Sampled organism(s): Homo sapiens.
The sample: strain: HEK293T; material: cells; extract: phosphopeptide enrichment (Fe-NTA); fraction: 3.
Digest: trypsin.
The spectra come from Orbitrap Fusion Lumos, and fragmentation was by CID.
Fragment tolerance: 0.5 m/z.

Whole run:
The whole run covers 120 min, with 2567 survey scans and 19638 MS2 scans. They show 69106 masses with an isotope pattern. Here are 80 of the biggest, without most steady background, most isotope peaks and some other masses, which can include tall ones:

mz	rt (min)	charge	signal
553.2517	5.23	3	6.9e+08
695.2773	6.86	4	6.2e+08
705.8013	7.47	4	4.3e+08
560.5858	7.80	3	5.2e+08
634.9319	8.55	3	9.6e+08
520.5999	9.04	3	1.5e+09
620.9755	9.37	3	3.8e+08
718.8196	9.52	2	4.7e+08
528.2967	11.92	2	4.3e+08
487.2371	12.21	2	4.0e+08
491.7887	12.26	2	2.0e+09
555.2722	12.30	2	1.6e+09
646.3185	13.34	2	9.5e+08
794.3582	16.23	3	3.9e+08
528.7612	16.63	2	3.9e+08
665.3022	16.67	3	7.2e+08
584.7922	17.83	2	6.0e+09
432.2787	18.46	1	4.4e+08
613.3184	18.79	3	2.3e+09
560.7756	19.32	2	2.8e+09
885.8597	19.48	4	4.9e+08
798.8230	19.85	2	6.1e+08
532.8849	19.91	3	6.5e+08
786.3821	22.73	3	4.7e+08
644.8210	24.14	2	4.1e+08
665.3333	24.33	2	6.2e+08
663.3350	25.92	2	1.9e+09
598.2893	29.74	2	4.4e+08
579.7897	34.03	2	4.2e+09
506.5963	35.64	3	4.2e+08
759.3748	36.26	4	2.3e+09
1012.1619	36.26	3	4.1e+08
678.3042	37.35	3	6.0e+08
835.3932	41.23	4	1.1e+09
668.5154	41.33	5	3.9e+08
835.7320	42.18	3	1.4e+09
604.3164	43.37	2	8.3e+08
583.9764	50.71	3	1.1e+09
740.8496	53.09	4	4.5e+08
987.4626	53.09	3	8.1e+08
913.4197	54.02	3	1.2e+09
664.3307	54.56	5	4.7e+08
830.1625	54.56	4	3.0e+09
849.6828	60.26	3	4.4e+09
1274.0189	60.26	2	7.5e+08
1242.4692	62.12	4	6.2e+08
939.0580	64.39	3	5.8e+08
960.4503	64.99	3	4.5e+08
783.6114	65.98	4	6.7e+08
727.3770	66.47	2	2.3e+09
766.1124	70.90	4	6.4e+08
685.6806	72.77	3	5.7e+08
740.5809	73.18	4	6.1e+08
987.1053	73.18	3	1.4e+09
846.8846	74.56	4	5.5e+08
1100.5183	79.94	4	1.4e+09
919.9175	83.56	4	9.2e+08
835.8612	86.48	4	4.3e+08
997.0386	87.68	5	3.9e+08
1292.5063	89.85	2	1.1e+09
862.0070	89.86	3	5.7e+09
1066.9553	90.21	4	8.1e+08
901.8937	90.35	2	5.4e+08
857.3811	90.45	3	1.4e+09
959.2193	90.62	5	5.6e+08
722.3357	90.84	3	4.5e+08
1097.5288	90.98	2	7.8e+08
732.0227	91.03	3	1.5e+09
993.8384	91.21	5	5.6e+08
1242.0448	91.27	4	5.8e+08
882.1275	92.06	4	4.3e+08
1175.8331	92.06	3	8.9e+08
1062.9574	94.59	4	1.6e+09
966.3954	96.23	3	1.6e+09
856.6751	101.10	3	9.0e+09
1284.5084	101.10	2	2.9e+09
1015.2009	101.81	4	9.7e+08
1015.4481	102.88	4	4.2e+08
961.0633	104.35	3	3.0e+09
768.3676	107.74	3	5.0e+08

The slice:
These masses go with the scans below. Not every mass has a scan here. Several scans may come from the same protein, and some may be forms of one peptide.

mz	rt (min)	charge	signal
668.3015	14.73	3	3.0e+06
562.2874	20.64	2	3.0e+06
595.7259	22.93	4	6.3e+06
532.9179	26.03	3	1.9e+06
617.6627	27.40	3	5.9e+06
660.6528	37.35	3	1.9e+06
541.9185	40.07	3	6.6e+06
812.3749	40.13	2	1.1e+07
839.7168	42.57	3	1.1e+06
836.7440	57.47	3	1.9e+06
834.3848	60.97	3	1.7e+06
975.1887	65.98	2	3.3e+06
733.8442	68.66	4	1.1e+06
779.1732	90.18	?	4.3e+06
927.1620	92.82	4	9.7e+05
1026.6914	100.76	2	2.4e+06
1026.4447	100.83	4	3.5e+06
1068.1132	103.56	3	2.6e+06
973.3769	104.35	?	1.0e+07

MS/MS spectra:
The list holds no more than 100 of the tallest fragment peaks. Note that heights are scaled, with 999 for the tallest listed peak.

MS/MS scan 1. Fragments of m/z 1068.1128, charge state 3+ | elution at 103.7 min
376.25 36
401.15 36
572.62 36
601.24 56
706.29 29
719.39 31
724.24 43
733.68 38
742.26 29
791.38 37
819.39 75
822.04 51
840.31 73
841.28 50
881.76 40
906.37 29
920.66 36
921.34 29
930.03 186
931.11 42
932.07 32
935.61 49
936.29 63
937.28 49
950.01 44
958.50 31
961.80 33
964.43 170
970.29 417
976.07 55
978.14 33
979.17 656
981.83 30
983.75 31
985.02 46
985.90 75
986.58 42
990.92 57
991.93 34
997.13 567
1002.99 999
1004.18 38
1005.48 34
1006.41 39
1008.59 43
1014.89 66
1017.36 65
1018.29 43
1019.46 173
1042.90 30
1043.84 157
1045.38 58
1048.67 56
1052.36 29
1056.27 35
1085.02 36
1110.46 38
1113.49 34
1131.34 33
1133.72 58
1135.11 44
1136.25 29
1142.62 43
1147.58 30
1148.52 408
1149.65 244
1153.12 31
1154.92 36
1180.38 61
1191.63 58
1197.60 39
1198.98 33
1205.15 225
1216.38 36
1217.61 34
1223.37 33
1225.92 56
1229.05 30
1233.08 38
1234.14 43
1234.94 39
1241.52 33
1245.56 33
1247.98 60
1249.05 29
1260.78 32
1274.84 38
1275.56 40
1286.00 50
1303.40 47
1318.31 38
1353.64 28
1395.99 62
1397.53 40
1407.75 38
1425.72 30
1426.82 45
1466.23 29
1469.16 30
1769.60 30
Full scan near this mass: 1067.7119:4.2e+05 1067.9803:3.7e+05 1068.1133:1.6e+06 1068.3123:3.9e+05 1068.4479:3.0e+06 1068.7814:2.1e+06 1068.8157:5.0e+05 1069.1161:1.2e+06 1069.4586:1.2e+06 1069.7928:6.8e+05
Sequence: (+229.16)-ELAYLSELPPT(+79.97)PLHVS(+79.97)EDS(+79.97)SS(+79.97)PER
Confidence: low
Not ruled out: (+229.16)-ELAYLSELPPT(+79.97)PLHVS(+79.97)EDSS(+79.97)S(+79.97)PER [low]; (+229.16)-ELAYLSELPPT(+79.97)PLHVS(+79.97)EDS(+79.97)S(+79.97)SPER [very low]
The doubt is over which residue is modified.
Peak annotations for the first candidate:
mz,ion
979.17,y15(2+) or y16-H3PO4(2+)
970.29,y15-H2O(2+)
1148.52,b8
1149.65,b8 iso1
819.39,b5
840.31,y13(2+)
1133.72,b17(2+)
724.24,y6-H3PO4
401.15,y3
1245.56,b9
1425.72,b11-H3PO4
706.29,b4
906.37,b6

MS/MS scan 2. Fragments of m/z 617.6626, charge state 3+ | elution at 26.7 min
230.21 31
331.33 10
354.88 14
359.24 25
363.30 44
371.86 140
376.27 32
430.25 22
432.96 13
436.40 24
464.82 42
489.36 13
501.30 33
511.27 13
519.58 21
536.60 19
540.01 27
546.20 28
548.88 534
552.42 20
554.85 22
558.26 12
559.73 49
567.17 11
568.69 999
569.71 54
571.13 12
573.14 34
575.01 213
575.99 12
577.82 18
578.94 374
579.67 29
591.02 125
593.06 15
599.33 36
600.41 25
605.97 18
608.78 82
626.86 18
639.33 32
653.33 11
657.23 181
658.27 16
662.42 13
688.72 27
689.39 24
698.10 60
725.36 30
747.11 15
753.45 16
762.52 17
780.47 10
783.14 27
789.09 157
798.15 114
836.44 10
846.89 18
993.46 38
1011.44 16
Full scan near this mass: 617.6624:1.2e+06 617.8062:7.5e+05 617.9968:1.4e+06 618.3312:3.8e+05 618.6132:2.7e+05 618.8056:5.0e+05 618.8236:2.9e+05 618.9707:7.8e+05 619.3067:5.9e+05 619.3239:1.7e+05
Sequence: (+229.16)-EAASS(+79.97)PAGEPLRK(+229.16)
Confidence: high
Not ruled out: (+229.16)-EAAS(+79.97)SPAGEPLRK(+229.16) [very low]
The doubt is over which residue is modified.
Peak annotations for the first candidate:
mz,ion
548.88,y8(2+)
657.23,b5-H3PO4
371.86,y4(2+)
698.10,y12-H3PO4(2+)
464.82,y6(2+)
501.30,b3
376.27,y1
546.20,b9-H2O(2+)
689.39,b12-H3PO4(2+)
436.40,y5(2+)
430.25,b2
554.85,b10-H3PO4(2+)
658.27,b5-H3PO4 iso1

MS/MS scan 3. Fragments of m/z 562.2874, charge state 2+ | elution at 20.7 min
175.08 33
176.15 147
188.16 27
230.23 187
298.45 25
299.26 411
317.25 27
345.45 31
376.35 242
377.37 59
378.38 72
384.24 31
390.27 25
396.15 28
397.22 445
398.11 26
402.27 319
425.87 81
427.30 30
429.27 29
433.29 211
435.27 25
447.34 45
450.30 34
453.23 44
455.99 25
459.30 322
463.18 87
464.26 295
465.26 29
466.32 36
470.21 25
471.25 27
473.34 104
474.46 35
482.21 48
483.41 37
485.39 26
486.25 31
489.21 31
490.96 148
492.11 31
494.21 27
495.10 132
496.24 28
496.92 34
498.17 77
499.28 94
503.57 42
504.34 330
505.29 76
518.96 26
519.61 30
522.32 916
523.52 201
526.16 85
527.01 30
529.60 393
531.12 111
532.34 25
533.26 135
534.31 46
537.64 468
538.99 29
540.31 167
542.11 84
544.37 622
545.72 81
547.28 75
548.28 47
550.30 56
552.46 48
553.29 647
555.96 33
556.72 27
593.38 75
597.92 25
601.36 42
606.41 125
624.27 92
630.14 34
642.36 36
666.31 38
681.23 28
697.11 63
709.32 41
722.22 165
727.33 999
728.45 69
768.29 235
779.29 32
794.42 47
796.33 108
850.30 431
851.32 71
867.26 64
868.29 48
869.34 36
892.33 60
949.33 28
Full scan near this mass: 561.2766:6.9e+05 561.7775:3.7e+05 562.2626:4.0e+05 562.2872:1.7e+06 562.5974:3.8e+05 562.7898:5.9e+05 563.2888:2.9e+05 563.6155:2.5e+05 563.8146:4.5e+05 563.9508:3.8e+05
Sequence: (+229.16)-S(+79.97)PVEGLGR
Confidence: very high
Peak annotations:
mz,ion
727.33,y7
553.29,parent-H2O(2+)
397.22,b1
402.27,y4
722.22,b4
495.10,b3-H3PO4
531.12,y5
624.27,b4-H3PO4
593.38,b3
728.45,y7 iso1
892.33,b6
794.42,b6-H3PO4
175.08,y1
779.29,b5
496.24,b3-H3PO4 iso1
681.23,b5-H3PO4
396.15,b2-H3PO4
949.33,b7
494.21,b2
398.11,b1 iso1

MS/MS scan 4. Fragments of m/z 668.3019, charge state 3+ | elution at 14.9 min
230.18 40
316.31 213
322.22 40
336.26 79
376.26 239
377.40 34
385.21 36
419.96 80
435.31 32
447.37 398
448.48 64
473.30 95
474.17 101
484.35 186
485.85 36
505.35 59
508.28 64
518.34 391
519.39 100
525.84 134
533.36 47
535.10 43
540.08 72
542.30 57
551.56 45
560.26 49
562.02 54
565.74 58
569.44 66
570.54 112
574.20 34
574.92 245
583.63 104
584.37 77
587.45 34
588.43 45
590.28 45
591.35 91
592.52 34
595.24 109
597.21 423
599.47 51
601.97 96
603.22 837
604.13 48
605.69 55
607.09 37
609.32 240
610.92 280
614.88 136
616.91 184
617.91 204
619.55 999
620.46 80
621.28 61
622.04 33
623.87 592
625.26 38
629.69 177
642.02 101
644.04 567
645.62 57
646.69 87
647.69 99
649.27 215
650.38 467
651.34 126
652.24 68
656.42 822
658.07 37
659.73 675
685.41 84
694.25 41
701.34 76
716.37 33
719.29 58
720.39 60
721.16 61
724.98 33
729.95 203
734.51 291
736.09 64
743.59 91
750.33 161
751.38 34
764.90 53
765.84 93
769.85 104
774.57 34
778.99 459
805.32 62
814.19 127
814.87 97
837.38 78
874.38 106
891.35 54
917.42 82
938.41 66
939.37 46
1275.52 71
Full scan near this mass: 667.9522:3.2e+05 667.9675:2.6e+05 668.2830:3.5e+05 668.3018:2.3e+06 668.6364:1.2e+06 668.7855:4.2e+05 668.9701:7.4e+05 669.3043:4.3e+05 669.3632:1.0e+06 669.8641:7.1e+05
Sequence: (+229.16)-SRS(+79.97)ES(+79.97)ETSTMAAK(+229.16)
Confidence: high
Not ruled out: (+229.16)-S(+79.97)RSES(+79.97)ETSTMAAK(+229.16) [very low]
The doubt is over which residue is modified.
Peak annotations for the first candidate:
mz,ion
778.99,b11(2+)
447.37,y2
518.34,y3
734.51,b10-H2O(2+)
574.92,b7-H2O(2+)
376.26,y1
649.27,y4
617.91,y9(2+)
729.95,b11-H3PO4(2+)
484.35,b6-H3PO4(2+)
750.33,y5
814.19,b12(2+)
769.85,b11-H2O(2+)
583.63,b7(2+)
519.39,y3 iso1
473.30,b2
743.59,b10(2+)
336.26,b4-H3PO4(2+)
837.38,y6
938.41,y7
448.48,y2 iso1
542.30,b3-H3PO4
533.36,b6(2+)
939.37,y7 iso1
694.25,b10-H3PO4(2+)
377.40,y1 iso1

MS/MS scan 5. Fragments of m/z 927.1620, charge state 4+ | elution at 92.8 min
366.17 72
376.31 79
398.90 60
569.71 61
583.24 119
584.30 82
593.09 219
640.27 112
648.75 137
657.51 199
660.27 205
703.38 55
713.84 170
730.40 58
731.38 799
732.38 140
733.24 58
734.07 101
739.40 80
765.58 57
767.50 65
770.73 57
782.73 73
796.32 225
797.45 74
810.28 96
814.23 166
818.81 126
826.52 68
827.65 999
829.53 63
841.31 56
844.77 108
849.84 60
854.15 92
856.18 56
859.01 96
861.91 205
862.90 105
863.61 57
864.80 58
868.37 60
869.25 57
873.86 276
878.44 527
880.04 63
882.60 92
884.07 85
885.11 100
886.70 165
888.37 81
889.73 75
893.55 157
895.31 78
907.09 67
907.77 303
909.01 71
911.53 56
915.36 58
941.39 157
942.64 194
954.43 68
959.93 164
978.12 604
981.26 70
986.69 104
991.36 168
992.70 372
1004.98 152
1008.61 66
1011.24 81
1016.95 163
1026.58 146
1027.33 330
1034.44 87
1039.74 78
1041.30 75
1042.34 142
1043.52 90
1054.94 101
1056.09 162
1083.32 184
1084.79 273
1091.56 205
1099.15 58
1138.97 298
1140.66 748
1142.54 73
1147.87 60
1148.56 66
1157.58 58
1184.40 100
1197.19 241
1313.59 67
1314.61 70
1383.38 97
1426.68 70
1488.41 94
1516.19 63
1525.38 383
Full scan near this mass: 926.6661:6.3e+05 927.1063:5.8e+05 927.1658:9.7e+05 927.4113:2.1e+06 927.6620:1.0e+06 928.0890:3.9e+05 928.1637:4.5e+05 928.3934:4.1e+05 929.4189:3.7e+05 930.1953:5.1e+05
Sequence: (+229.16)-TSAGNAPLNEEINIAS(+79.97)S(+79.97)DS(+79.97)EVEIVGVQEHAR
Confidence: high
Peak annotations:
mz,ion
827.65,b14(2+)
731.38,b6
1140.66,y19(2+)
978.12,y17-H3PO4(2+)
878.44,y8-NH3 or y22-H2O(3+)
992.70,y25(3+)
1027.33,y17(2+)
907.77,y15(2+)
1197.19,y20(2+)
796.32,y7
660.27,b5
1091.56,y19-H3PO4(2+)
1083.32,y18(2+)
991.36,y16(2+)
941.39,b8
732.38,b6 iso1
640.27,y5
1184.40,b10
1383.38,y23(2+)
810.28,b7-H2O
859.01,y15-H3PO4(2+)
1488.41,y25(2+)
854.15,b15-H2O(2+)
1034.44,y18-H3PO4(2+)
739.40,y6
895.31,y8
797.45,y7 iso1
1426.68,b12
1314.61,b11 iso1
1313.59,b11
1008.61,y9
1147.87,y20-H3PO4(2+)

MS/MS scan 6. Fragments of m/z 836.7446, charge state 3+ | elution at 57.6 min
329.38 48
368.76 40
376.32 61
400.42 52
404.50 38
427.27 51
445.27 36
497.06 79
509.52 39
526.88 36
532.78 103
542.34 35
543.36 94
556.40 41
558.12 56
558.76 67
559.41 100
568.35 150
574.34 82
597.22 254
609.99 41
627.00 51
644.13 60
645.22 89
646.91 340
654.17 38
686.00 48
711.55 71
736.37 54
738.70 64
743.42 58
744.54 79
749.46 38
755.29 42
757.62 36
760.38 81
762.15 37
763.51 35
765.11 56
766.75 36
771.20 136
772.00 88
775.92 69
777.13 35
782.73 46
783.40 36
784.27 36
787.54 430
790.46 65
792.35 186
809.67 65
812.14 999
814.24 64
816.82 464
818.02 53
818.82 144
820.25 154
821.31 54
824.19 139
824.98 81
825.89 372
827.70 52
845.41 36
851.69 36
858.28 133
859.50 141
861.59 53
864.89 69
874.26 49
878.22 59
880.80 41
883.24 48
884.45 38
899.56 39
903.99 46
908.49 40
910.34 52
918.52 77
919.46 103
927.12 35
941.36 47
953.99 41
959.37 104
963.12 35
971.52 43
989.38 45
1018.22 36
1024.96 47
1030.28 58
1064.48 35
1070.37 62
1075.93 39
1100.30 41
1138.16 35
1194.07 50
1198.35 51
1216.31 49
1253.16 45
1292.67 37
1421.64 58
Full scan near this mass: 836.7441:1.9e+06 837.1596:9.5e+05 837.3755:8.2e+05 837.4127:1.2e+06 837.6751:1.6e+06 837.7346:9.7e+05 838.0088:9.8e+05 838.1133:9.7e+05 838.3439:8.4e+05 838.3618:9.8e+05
Sequence: (+229.16)-VAPAPAAADAEVEQTDAES(+79.97)K(+229.16)
Confidence: very high
Peak annotations:
mz,ion
816.82,b15-H2O(2+)
825.89,b15(2+)
646.91,b12(2+)
597.22,b11(2+)
568.35,b4
858.28,y5
959.37,y6
919.46,b17(2+)
532.78,b10(2+)
543.36,y2
645.22,y4-H3PO4
574.34,y3-H3PO4
760.38,y5-H3PO4
376.32,y1
743.42,y4
1421.64,b13
736.37,b6
989.38,y7-H3PO4
1292.67,b12
445.27,y2-H3PO4
1064.48,b10

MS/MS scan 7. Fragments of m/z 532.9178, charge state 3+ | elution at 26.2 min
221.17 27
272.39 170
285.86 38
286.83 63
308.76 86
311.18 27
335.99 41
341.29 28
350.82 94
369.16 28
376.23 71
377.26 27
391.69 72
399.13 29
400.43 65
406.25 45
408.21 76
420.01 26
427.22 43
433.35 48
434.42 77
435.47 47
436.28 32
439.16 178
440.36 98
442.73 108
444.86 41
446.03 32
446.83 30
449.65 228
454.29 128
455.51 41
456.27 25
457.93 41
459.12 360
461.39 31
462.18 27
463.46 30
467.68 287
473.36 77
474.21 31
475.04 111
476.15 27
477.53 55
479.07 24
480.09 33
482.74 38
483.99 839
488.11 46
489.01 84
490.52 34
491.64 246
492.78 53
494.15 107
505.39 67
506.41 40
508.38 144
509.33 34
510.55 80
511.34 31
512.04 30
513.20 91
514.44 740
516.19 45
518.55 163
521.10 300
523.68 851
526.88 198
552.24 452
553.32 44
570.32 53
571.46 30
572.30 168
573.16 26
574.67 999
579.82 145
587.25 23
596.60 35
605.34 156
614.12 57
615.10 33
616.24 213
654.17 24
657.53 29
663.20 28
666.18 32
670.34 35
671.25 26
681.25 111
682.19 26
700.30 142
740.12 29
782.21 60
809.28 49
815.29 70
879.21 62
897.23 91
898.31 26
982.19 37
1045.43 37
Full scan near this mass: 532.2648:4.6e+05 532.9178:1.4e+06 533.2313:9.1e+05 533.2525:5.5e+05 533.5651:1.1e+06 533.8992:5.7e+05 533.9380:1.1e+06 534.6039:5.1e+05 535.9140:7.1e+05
Sequence: (+229.16)-NDLQDTEIS(+79.97)PR
Confidence: very high
Peak annotations:
mz,ion
523.68,b7(2+)
514.44,b7-H2O(2+)
552.24,y4
459.12,b2 or b6(2+)
521.10,y9-H3PO4(2+)
449.65,y7(2+) or b6-H2O(2+)
526.88,parent-H2O(3+)
439.16,y3
572.30,b3
579.82,b8(2+)
700.30,b4
454.29,y4-H3PO4
681.25,y5
350.82,b4(2+)
513.20,y8(2+)
897.23,y7
391.69,y6(2+)
815.29,b5
553.32,y4 iso1
1045.43,b7
898.31,y7 iso1
573.16,b3 iso1
682.19,y5 iso1

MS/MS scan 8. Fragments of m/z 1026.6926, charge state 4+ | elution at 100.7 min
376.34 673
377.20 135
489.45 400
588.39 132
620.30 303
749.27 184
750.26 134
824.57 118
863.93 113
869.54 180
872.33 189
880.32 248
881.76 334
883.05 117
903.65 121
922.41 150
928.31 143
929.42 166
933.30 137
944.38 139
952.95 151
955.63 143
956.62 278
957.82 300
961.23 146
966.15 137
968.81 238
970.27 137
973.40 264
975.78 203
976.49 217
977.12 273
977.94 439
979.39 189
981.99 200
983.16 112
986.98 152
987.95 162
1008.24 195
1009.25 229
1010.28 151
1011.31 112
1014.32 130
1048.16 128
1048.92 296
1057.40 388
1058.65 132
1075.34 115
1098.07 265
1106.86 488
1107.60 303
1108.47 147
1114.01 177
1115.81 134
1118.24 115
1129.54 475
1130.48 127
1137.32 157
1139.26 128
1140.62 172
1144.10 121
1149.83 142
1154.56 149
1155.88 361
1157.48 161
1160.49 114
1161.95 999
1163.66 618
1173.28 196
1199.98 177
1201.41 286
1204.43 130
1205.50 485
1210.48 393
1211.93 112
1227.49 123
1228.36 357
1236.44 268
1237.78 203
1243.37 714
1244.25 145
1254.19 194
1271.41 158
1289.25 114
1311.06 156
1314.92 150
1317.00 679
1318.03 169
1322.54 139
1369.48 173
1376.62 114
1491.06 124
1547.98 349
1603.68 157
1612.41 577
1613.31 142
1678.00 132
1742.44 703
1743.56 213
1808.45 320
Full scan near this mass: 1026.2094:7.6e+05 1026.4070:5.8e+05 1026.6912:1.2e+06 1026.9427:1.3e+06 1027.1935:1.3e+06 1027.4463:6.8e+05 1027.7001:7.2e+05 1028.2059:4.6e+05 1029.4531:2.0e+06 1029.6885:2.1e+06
Sequence: (+229.16)-STEHLS(+79.97)PNDNENDTSYVIES(+79.97)DEDLEMEMLK(+229.16) isolated at M+1
Confidence: low
Not ruled out: (+229.16)-STEHLS(+79.97)PNDNENDTS(+79.97)YVIESDEDLEMEMLK(+229.16) isolated at M+1 [very low]; (+229.16)-S(+79.97)TEHLSPNDNENDTSYVIES(+79.97)DEDLEMEMLK(+229.16) isolated at M+1 [very low]; (+229.16)-ST(+79.97)EHLSPNDNENDTSYVIES(+79.97)DEDLEMEMLK(+229.16) isolated at M+1 [very low]
The doubt is over which residue is modified.
Peak annotations for the first candidate:
mz,ion
1742.44,b27(2+)
376.34,y1
1163.66,b18(2+)
1612.41,b25(2+)
1106.86,b17(2+)
489.45,y2
1057.40,b16(2+)
1228.36,b19(2+)
1547.98,b24(2+)
881.76,b13(2+)
620.30,y3
1237.78,y8
1369.48,b21(2+)
1157.48,b8-H2O
377.20,y1 iso1
1678.00,b26(2+)
588.39,b8(2+)
1491.06,b23(2+)
824.57,b12(2+)

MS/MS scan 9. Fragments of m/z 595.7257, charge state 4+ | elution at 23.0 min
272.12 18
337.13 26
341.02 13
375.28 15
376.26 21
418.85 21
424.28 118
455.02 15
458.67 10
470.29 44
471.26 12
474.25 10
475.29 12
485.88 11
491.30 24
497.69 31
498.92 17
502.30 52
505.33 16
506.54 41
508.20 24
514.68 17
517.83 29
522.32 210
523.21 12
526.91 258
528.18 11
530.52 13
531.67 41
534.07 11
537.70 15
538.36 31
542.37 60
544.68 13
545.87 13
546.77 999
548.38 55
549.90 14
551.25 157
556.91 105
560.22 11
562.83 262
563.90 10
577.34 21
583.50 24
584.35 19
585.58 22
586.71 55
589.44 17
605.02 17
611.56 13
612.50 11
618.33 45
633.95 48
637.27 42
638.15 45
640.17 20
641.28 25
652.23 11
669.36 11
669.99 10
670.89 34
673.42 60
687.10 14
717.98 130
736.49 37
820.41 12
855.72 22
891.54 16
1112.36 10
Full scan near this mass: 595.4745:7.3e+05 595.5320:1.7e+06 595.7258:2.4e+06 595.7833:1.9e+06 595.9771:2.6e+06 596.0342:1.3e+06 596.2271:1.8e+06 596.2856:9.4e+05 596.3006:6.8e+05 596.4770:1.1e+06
Sequence: (+229.16)-NQDYYDM(+15.99)ES(+79.97)MVHADT(+79.97)R
Confidence: low
Not ruled out: (+229.16)-NQDYY(+79.97)DM(+15.99)ESMVHADT(+79.97)R [very low]; (+229.16)-NQDY(+79.97)YDM(+15.99)ESMVHADT(+79.97)R [very low]; (+229.16)-NQDYY(+79.97)DMESM(+15.99)VHADT(+79.97)R [very low]
The doubt is over which residue is modified.
Peak annotations for the first candidate:
mz,ion
542.37,y4
736.49,b9(2+)

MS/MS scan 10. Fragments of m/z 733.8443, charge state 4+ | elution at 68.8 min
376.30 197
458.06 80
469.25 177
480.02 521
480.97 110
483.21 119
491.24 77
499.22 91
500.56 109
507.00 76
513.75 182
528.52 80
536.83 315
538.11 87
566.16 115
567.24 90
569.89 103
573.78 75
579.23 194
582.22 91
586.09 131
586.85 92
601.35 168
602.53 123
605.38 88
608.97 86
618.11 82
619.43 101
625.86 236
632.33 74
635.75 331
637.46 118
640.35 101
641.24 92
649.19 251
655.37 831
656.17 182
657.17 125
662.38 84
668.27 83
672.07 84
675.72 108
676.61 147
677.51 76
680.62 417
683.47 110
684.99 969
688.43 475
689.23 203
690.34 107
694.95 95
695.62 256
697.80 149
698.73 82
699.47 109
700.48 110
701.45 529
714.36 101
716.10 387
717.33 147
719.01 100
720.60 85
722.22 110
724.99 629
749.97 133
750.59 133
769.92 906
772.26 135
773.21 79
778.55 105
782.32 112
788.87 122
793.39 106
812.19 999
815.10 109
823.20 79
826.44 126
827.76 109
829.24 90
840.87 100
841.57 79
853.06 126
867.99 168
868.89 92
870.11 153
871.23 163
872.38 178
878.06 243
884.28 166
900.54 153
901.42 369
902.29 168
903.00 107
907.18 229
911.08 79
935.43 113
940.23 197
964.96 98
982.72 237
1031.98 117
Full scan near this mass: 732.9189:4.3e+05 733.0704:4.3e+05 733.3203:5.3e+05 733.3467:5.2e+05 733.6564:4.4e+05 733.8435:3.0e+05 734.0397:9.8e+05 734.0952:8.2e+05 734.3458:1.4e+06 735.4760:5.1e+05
Sequence: (+229.16)-VGDST(+79.97)PVSEK(+229.16)PVSAAVDANASES(+79.97)P
Confidence: very low
Not ruled out: (+229.16)-VGDS(+79.97)TPVSEK(+229.16)PVSAAVDANASES(+79.97)P [very low]; (+229.16)-VGDSTPVS(+79.97)EK(+229.16)PVSAAVDANASES(+79.97)P [very low]; (+229.16)-VGDST(+79.97)PVSEK(+229.16)PVSAAVDANAS(+79.97)ESP [very low]
The doubt is over which residue is modified.
Peak annotations for the first candidate:
mz,ion
769.92,b10(2+) or b11-H3PO4(2+)
982.72,b15(2+)
772.26,y8-H3PO4
499.22,y4
773.21,y8-H3PO4 iso1

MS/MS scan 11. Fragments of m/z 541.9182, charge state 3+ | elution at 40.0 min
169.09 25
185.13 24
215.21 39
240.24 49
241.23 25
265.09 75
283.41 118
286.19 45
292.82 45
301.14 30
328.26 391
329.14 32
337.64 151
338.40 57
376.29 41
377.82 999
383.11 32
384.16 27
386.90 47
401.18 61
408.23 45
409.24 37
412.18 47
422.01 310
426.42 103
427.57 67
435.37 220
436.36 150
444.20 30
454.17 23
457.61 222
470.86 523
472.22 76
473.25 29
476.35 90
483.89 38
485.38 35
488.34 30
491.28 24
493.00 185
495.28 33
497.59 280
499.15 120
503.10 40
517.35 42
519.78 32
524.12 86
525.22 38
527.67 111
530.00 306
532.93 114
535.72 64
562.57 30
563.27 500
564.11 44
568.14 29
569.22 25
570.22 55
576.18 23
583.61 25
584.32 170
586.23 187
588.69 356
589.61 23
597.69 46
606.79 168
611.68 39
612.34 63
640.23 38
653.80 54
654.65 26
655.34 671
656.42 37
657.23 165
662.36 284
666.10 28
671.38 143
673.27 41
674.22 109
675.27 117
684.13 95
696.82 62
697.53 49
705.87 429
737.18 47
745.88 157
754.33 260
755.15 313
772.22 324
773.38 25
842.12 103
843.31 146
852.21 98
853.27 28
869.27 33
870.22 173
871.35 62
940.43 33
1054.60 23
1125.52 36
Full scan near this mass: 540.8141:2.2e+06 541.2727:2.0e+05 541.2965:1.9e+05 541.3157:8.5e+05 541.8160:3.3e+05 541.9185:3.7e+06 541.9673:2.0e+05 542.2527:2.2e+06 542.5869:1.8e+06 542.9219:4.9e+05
Sequence: (+229.16)-PVSAAVDANASES(+79.97)P
Confidence: very high
Peak annotations:
mz,ion
377.82,b6(2+)
655.34,b5
470.86,b8(2+)
563.27,b10(2+)
705.87,b13-H3PO4(2+)
328.26,b5(2+)
772.22,y8-H3PO4
755.15,y7
662.36,b12-H2O(2+)
754.33,b6
435.37,b7(2+)
586.23,y6-H3PO4
870.22,y8
584.32,b4
606.79,b11(2+)
657.23,y7-H3PO4
745.88,b13-H2O(2+)
671.38,b12(2+)
499.15,y4
527.67,b9(2+)
426.42,b7-H2O(2+) or b2
852.21,y8-H2O
684.13,y6
472.22,y5-H3PO4
401.18,y4-H3PO4
570.22,y5
412.18,y3
408.23,b2-H2O
656.42,b5 iso1
1125.52,b10
940.43,b8
495.28,b3-H2O
473.25,y5-H3PO4 iso1
666.10,y6-H2O
853.27,y8-H2O iso1
773.38,y8-H3PO4 iso1
185.13,y2-H3PO4
1054.60,b9

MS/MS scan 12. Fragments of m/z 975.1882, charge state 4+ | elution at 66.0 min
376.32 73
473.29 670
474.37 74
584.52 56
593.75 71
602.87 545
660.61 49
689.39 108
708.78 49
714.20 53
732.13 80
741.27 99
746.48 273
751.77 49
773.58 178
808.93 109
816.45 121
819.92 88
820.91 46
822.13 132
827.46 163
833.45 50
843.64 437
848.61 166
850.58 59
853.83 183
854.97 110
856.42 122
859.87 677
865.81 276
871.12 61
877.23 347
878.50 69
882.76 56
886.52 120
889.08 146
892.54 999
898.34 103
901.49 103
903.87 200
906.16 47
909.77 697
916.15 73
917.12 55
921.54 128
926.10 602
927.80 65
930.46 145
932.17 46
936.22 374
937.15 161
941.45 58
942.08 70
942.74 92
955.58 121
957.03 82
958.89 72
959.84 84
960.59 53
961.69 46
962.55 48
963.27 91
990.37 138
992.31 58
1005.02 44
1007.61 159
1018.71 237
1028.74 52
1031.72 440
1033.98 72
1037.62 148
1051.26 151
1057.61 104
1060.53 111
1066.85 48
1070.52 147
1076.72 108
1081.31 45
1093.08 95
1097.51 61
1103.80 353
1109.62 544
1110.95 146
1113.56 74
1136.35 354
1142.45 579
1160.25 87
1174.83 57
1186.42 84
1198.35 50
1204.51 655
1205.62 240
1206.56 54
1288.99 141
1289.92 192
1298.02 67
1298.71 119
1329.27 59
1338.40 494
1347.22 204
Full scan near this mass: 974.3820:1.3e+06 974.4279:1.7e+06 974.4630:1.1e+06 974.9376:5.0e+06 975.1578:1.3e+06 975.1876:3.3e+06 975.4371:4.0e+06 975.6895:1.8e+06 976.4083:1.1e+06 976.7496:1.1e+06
Sequence: (+229.16)-EYEVDHEGK(+229.16)AS(+79.97)PVGS(+79.97)DSSSIPDDMGSEPK(+229.16) isolated at M+1
Confidence: low
Not ruled out: (+229.16)-EYEVDHEGK(+229.16)AS(+79.97)PVGSDS(+79.97)SSIPDDMGSEPK(+229.16) isolated at M+1 [very low]; (+229.16)-EYEVDHEGK(+229.16)AS(+79.97)PVGSDSS(+79.97)SIPDDMGSEPK(+229.16) isolated at M+1 [very low]; (+229.16)-EYEVDHEGK(+229.16)AS(+79.97)PVGSDSSS(+79.97)IPDDMGSEPK(+229.16) isolated at M+1 [very low]
The doubt is over which residue is modified.
Peak annotations for the first candidate:
mz,ion
473.29,y2
1204.51,y9
1142.45,b27(3+)
602.87,y9(2+)
1109.62,b27-H3PO4(3+)
843.64,b11-H3PO4(2+)
877.23,y6
746.48,y5
1205.62,y9 iso1
903.87,y21(3+)
773.58,b9(2+)
1007.61,b23(3+)
1110.95,b16-H3PO4(2+)
808.93,b10(2+)
689.39,y4
1057.61,y18(2+)
1160.25,b16(2+)
474.37,y2 iso1
1113.56,b7-H2O
376.32,y1
1298.02,b20-H3PO4(2+)
1198.35,b18-H3PO4(2+)

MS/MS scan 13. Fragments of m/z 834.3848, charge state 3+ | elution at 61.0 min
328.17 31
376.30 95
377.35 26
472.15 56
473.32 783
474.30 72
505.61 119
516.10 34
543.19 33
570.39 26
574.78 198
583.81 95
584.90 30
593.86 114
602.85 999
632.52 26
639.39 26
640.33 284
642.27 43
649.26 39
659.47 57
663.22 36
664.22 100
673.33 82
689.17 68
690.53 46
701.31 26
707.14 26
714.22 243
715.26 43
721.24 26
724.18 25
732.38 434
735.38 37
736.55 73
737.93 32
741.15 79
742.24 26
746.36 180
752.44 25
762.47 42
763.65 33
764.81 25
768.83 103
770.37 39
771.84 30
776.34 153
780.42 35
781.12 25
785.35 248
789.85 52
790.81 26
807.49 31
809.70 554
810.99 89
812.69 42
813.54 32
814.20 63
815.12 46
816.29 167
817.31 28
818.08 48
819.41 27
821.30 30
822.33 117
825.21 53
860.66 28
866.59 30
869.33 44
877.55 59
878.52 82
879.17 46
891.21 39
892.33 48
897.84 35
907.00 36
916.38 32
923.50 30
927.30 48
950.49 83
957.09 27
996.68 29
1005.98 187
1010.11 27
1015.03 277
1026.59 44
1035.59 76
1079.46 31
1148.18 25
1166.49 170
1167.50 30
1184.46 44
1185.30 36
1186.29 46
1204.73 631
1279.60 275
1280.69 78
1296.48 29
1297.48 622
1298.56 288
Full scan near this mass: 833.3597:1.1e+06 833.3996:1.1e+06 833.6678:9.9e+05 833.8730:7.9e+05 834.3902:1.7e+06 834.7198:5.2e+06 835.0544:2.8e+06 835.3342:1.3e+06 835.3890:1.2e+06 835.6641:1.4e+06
Sequence: (+229.16)-AS(+79.97)PVGSDSSSIPDDMGSEPK(+229.16)
Confidence: high
Peak annotations:
mz,ion
602.85,y9(2+)
473.32,y2
1204.73,y9
1297.48,b11
1298.56,b11 iso1
640.33,b11-H2O(2+)
1015.03,b18(2+)
1279.60,b11-H2O
1005.98,b18-H2O(2+)
746.36,y5 or y12(2+)
1166.49,b10-H2O
664.22,b4
583.81,b10-H2O(2+)
376.30,y1
950.49,b17(2+)
878.52,b15(2+)
1280.69,b11-H2O iso1
474.30,y2 iso1
877.55,y6
1184.46,b10
1185.30,b10 iso1
1079.46,b9-H2O
1167.50,b10-H2O iso1
923.50,b7
377.35,y1 iso1
721.24,b5

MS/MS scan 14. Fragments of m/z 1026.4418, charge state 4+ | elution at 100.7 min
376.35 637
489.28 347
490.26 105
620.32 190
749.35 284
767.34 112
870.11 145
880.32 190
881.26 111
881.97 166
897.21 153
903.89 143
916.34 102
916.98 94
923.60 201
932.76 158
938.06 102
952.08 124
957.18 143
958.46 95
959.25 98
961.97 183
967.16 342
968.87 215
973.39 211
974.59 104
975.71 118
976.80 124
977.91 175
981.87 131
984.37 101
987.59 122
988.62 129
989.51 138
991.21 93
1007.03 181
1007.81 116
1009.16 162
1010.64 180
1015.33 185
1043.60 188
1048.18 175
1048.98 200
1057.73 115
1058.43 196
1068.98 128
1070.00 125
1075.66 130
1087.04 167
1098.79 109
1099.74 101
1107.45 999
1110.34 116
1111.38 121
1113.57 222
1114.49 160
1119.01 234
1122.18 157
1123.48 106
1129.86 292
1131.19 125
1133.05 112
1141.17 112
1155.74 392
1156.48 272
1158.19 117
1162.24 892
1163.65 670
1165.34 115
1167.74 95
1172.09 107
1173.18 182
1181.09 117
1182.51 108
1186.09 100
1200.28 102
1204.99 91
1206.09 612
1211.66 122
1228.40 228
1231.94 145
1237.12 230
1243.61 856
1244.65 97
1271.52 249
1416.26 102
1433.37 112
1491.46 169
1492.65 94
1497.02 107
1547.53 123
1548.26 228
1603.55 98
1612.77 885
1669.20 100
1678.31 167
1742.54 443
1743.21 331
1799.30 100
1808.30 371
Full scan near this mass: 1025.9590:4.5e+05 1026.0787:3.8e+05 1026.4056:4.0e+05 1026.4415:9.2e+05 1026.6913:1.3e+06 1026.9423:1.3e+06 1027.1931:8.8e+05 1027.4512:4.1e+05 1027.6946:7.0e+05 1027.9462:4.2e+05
Sequence: (+229.16)-STEHLS(+79.97)PNDNENDTSYVIES(+79.97)DEDLEMEMLK(+229.16)
Confidence: low
Not ruled out: (+229.16)-STEHLS(+79.97)PNDNENDTS(+79.97)YVIESDEDLEMEMLK(+229.16) [very low]; (+229.16)-STEHLS(+79.97)PNDNENDT(+79.97)SYVIESDEDLEMEMLK(+229.16) [very low]; (+229.16)-ST(+79.97)EHLSPNDNENDTSYVIES(+79.97)DEDLEMEMLK(+229.16) [very low]
The doubt is over which residue is modified.
Peak annotations for the first candidate:
mz,ion
1107.45,b17(2+)
1163.65,b18(2+)
376.35,y1
1742.54,b27(2+)
489.28,y2
749.35,y4
1228.40,y18(2+) or b19(2+)
620.32,y3
880.32,y5
881.97,b13(2+)
1547.53,b24(2+)
975.71,b15(2+)
1057.73,b16(2+) or b17-H3PO4(2+)
767.34,b11(2+)
1433.37,b22(2+)
881.26,y5 iso1
490.26,y2 iso1

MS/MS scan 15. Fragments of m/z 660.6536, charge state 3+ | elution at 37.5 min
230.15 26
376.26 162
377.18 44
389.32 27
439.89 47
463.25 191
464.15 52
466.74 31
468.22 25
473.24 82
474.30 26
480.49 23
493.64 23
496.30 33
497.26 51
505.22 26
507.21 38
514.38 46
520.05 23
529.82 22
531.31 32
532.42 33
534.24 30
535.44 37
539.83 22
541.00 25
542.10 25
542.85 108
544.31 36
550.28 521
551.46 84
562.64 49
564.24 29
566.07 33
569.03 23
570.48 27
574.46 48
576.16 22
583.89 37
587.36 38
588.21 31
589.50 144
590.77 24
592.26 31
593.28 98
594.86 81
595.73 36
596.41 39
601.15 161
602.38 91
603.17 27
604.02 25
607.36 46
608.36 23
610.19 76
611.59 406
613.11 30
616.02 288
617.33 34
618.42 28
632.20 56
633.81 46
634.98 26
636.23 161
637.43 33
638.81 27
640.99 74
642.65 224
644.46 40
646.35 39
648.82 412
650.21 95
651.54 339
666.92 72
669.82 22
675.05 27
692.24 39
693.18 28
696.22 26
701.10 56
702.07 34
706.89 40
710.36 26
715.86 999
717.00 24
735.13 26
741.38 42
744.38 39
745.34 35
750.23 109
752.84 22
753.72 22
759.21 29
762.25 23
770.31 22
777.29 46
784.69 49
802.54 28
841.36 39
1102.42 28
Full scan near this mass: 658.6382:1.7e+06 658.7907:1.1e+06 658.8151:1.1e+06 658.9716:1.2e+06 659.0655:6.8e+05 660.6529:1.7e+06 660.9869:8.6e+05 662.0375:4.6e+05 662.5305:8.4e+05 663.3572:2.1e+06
Sequence: (+229.16)-S(+79.97)APTS(+79.97)PTATNISSK(+229.16)
Confidence: low
Not ruled out: (+229.16)-SAPT(+79.97)S(+79.97)PTATNISSK(+229.16) [very low]; (+229.16)-SAPTS(+79.97)PT(+79.97)ATNISSK(+229.16) [very low]; (+229.16)-S(+79.97)APT(+79.97)SPTATNISSK(+229.16) [very low]
The doubt is over which residue is modified.
Peak annotations for the first candidate:
mz,ion
715.86,b11(2+)
550.28,y3
648.82,y10-H2O(2+)
463.25,y2
376.26,y1
750.23,b12-H2O(2+)
542.85,b8-H2O(2+)
593.28,b9-H2O(2+)
650.21,b10-H2O(2+)
551.46,y3 iso1
464.15,y2 iso1
377.18,y1 iso1
1102.42,b8
468.22,b2

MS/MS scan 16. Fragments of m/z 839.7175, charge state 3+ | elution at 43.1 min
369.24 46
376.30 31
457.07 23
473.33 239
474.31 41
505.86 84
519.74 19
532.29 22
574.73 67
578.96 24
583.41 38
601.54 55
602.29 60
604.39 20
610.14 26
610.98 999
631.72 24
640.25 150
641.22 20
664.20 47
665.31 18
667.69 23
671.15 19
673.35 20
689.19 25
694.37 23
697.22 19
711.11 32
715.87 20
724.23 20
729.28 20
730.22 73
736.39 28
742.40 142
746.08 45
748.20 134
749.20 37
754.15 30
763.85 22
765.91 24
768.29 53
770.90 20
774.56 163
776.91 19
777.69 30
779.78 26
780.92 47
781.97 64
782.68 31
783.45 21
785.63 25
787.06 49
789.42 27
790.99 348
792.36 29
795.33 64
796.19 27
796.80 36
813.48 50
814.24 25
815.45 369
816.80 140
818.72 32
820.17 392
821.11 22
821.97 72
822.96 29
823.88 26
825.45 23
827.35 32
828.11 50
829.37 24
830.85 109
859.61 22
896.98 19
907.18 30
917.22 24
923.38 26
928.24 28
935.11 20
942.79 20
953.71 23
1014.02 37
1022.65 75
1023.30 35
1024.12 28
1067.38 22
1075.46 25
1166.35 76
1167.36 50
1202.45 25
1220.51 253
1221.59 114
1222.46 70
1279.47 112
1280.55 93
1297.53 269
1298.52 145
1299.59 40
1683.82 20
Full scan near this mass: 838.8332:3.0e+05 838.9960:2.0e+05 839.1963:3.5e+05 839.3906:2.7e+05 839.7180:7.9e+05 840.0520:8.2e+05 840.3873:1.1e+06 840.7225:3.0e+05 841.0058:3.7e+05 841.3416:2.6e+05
Against scan 13, the neutral mass is about 16.00 Da heavier. Recurring here: that scan's b4, b7, b11, y1 and y2. Moved by the same mass, divided by the ion's charge: scan 13's y9 to 1220.51, y9(2+) to 610.98.
Sequence: (+229.16)-AS(+79.97)PVGSDSSSIPDDM(+15.99)GSEPK(+229.16)
Confidence: moderate
Not ruled out: (+229.16)-ASPVGS(+79.97)DSSSIPDDM(+15.99)GSEPK(+229.16) [very low]
The doubt is over which residue is modified.
Peak annotations for the first candidate:
mz,ion
610.98,y9(2+)
1297.53,b11
1220.51,y9
473.33,y2
640.25,b11-H2O(2+)
1298.52,b11 iso1
1221.59,y9 iso1
1279.47,b11-H2O
1280.55,b11-H2O iso1
505.86,b8(2+)
602.29,y3
664.20,b4
474.31,y2 iso1
376.30,y1
923.38,b7
825.45,b7-H3PO4
763.85,b14-H3PO4(2+)
665.31,b4 iso1

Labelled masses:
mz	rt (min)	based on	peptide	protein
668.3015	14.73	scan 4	(+229.16)-SRS(+79.97)ES(+79.97)ETSTMAAK(+229.16) (site uncertain)	ARK2N
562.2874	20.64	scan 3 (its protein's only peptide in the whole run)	(+229.16)-S(+79.97)PVEGLGR	TSSC4 (rests on one peptide)
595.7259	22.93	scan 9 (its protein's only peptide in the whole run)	(+229.16)-NQDYYDM(+15.99)ES(+79.97)MVHADT(+79.97)R (site uncertain)	ZC3H14 (rests on one peptide)
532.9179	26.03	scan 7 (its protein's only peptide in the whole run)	(+229.16)-NDLQDTEIS(+79.97)PR	RAD18 (rests on one peptide)
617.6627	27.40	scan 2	(+229.16)-EAASS(+79.97)PAGEPLRK(+229.16) (site uncertain)	SIRT1
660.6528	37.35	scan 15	(+229.16)-S(+79.97)APTS(+79.97)PTATNISSK(+229.16) (site uncertain)	PEAK1
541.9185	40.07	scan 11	(+229.16)-PVSAAVDANASES(+79.97)P	GORASP2
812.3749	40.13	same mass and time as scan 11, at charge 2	(+229.16)-PVSAAVDANASES(+79.97)P	GORASP2
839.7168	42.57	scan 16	(+229.16)-AS(+79.97)PVGSDSSSIPDDM(+15.99)GSEPK(+229.16) (site uncertain)	ZFHX4
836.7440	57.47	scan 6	(+229.16)-VAPAPAAADAEVEQTDAES(+79.97)K(+229.16)	AKAP8
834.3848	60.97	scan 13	(+229.16)-AS(+79.97)PVGSDSSSIPDDMGSEPK(+229.16)	ZFHX4
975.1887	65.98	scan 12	(+229.16)-EYEVDHEGK(+229.16)AS(+79.97)PVGS(+79.97)DSSSIPDDMGSEPK(+229.16) isolated at M+1 (site uncertain)	ZFHX4
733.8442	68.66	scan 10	(+229.16)-VGDST(+79.97)PVSEK(+229.16)PVSAAVDANASES(+79.97)P (only a guess)	GORASP2, if the peptide is right
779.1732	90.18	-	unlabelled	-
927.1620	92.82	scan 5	(+229.16)-TSAGNAPLNEEINIAS(+79.97)S(+79.97)DS(+79.97)EVEIVGVQEHAR	ARK2N
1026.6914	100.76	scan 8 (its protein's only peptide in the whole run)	(+229.16)-STEHLS(+79.97)PNDNENDTSYVIES(+79.97)DEDLEMEMLK(+229.16) isolated at M+1 (uncertain)	WRN, if the peptide is right (rests on one peptide)
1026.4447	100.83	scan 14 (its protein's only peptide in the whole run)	(+229.16)-STEHLS(+79.97)PNDNENDTSYVIES(+79.97)DEDLEMEMLK(+229.16) (uncertain)	WRN, if the peptide is right (rests on one peptide)
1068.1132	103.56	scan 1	(+229.16)-ELAYLSELPPT(+79.97)PLHVS(+79.97)EDS(+79.97)SS(+79.97)PER (site uncertain)	SIRT1
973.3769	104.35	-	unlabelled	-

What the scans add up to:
- Scans 1 and 2: 2 peptides of NAD-dependent protein deacetylase sirtuin-1 (SIRT1, Q96EB6). These scans cover residues 23-35 and 520-543 of its 747 residues.
- Scans 4 and 5: 2 peptides of Protein ARK2N (ARK2N, Q96B23). These scans cover residues 143-155 and 312-342 of its 404 residues.
- Scans 12, 13 and 16: 2 peptides of Zinc finger homeobox protein 4 (ZFHX4, Q86UP3). These scans cover residues 1445-1473 of its 3567 residues.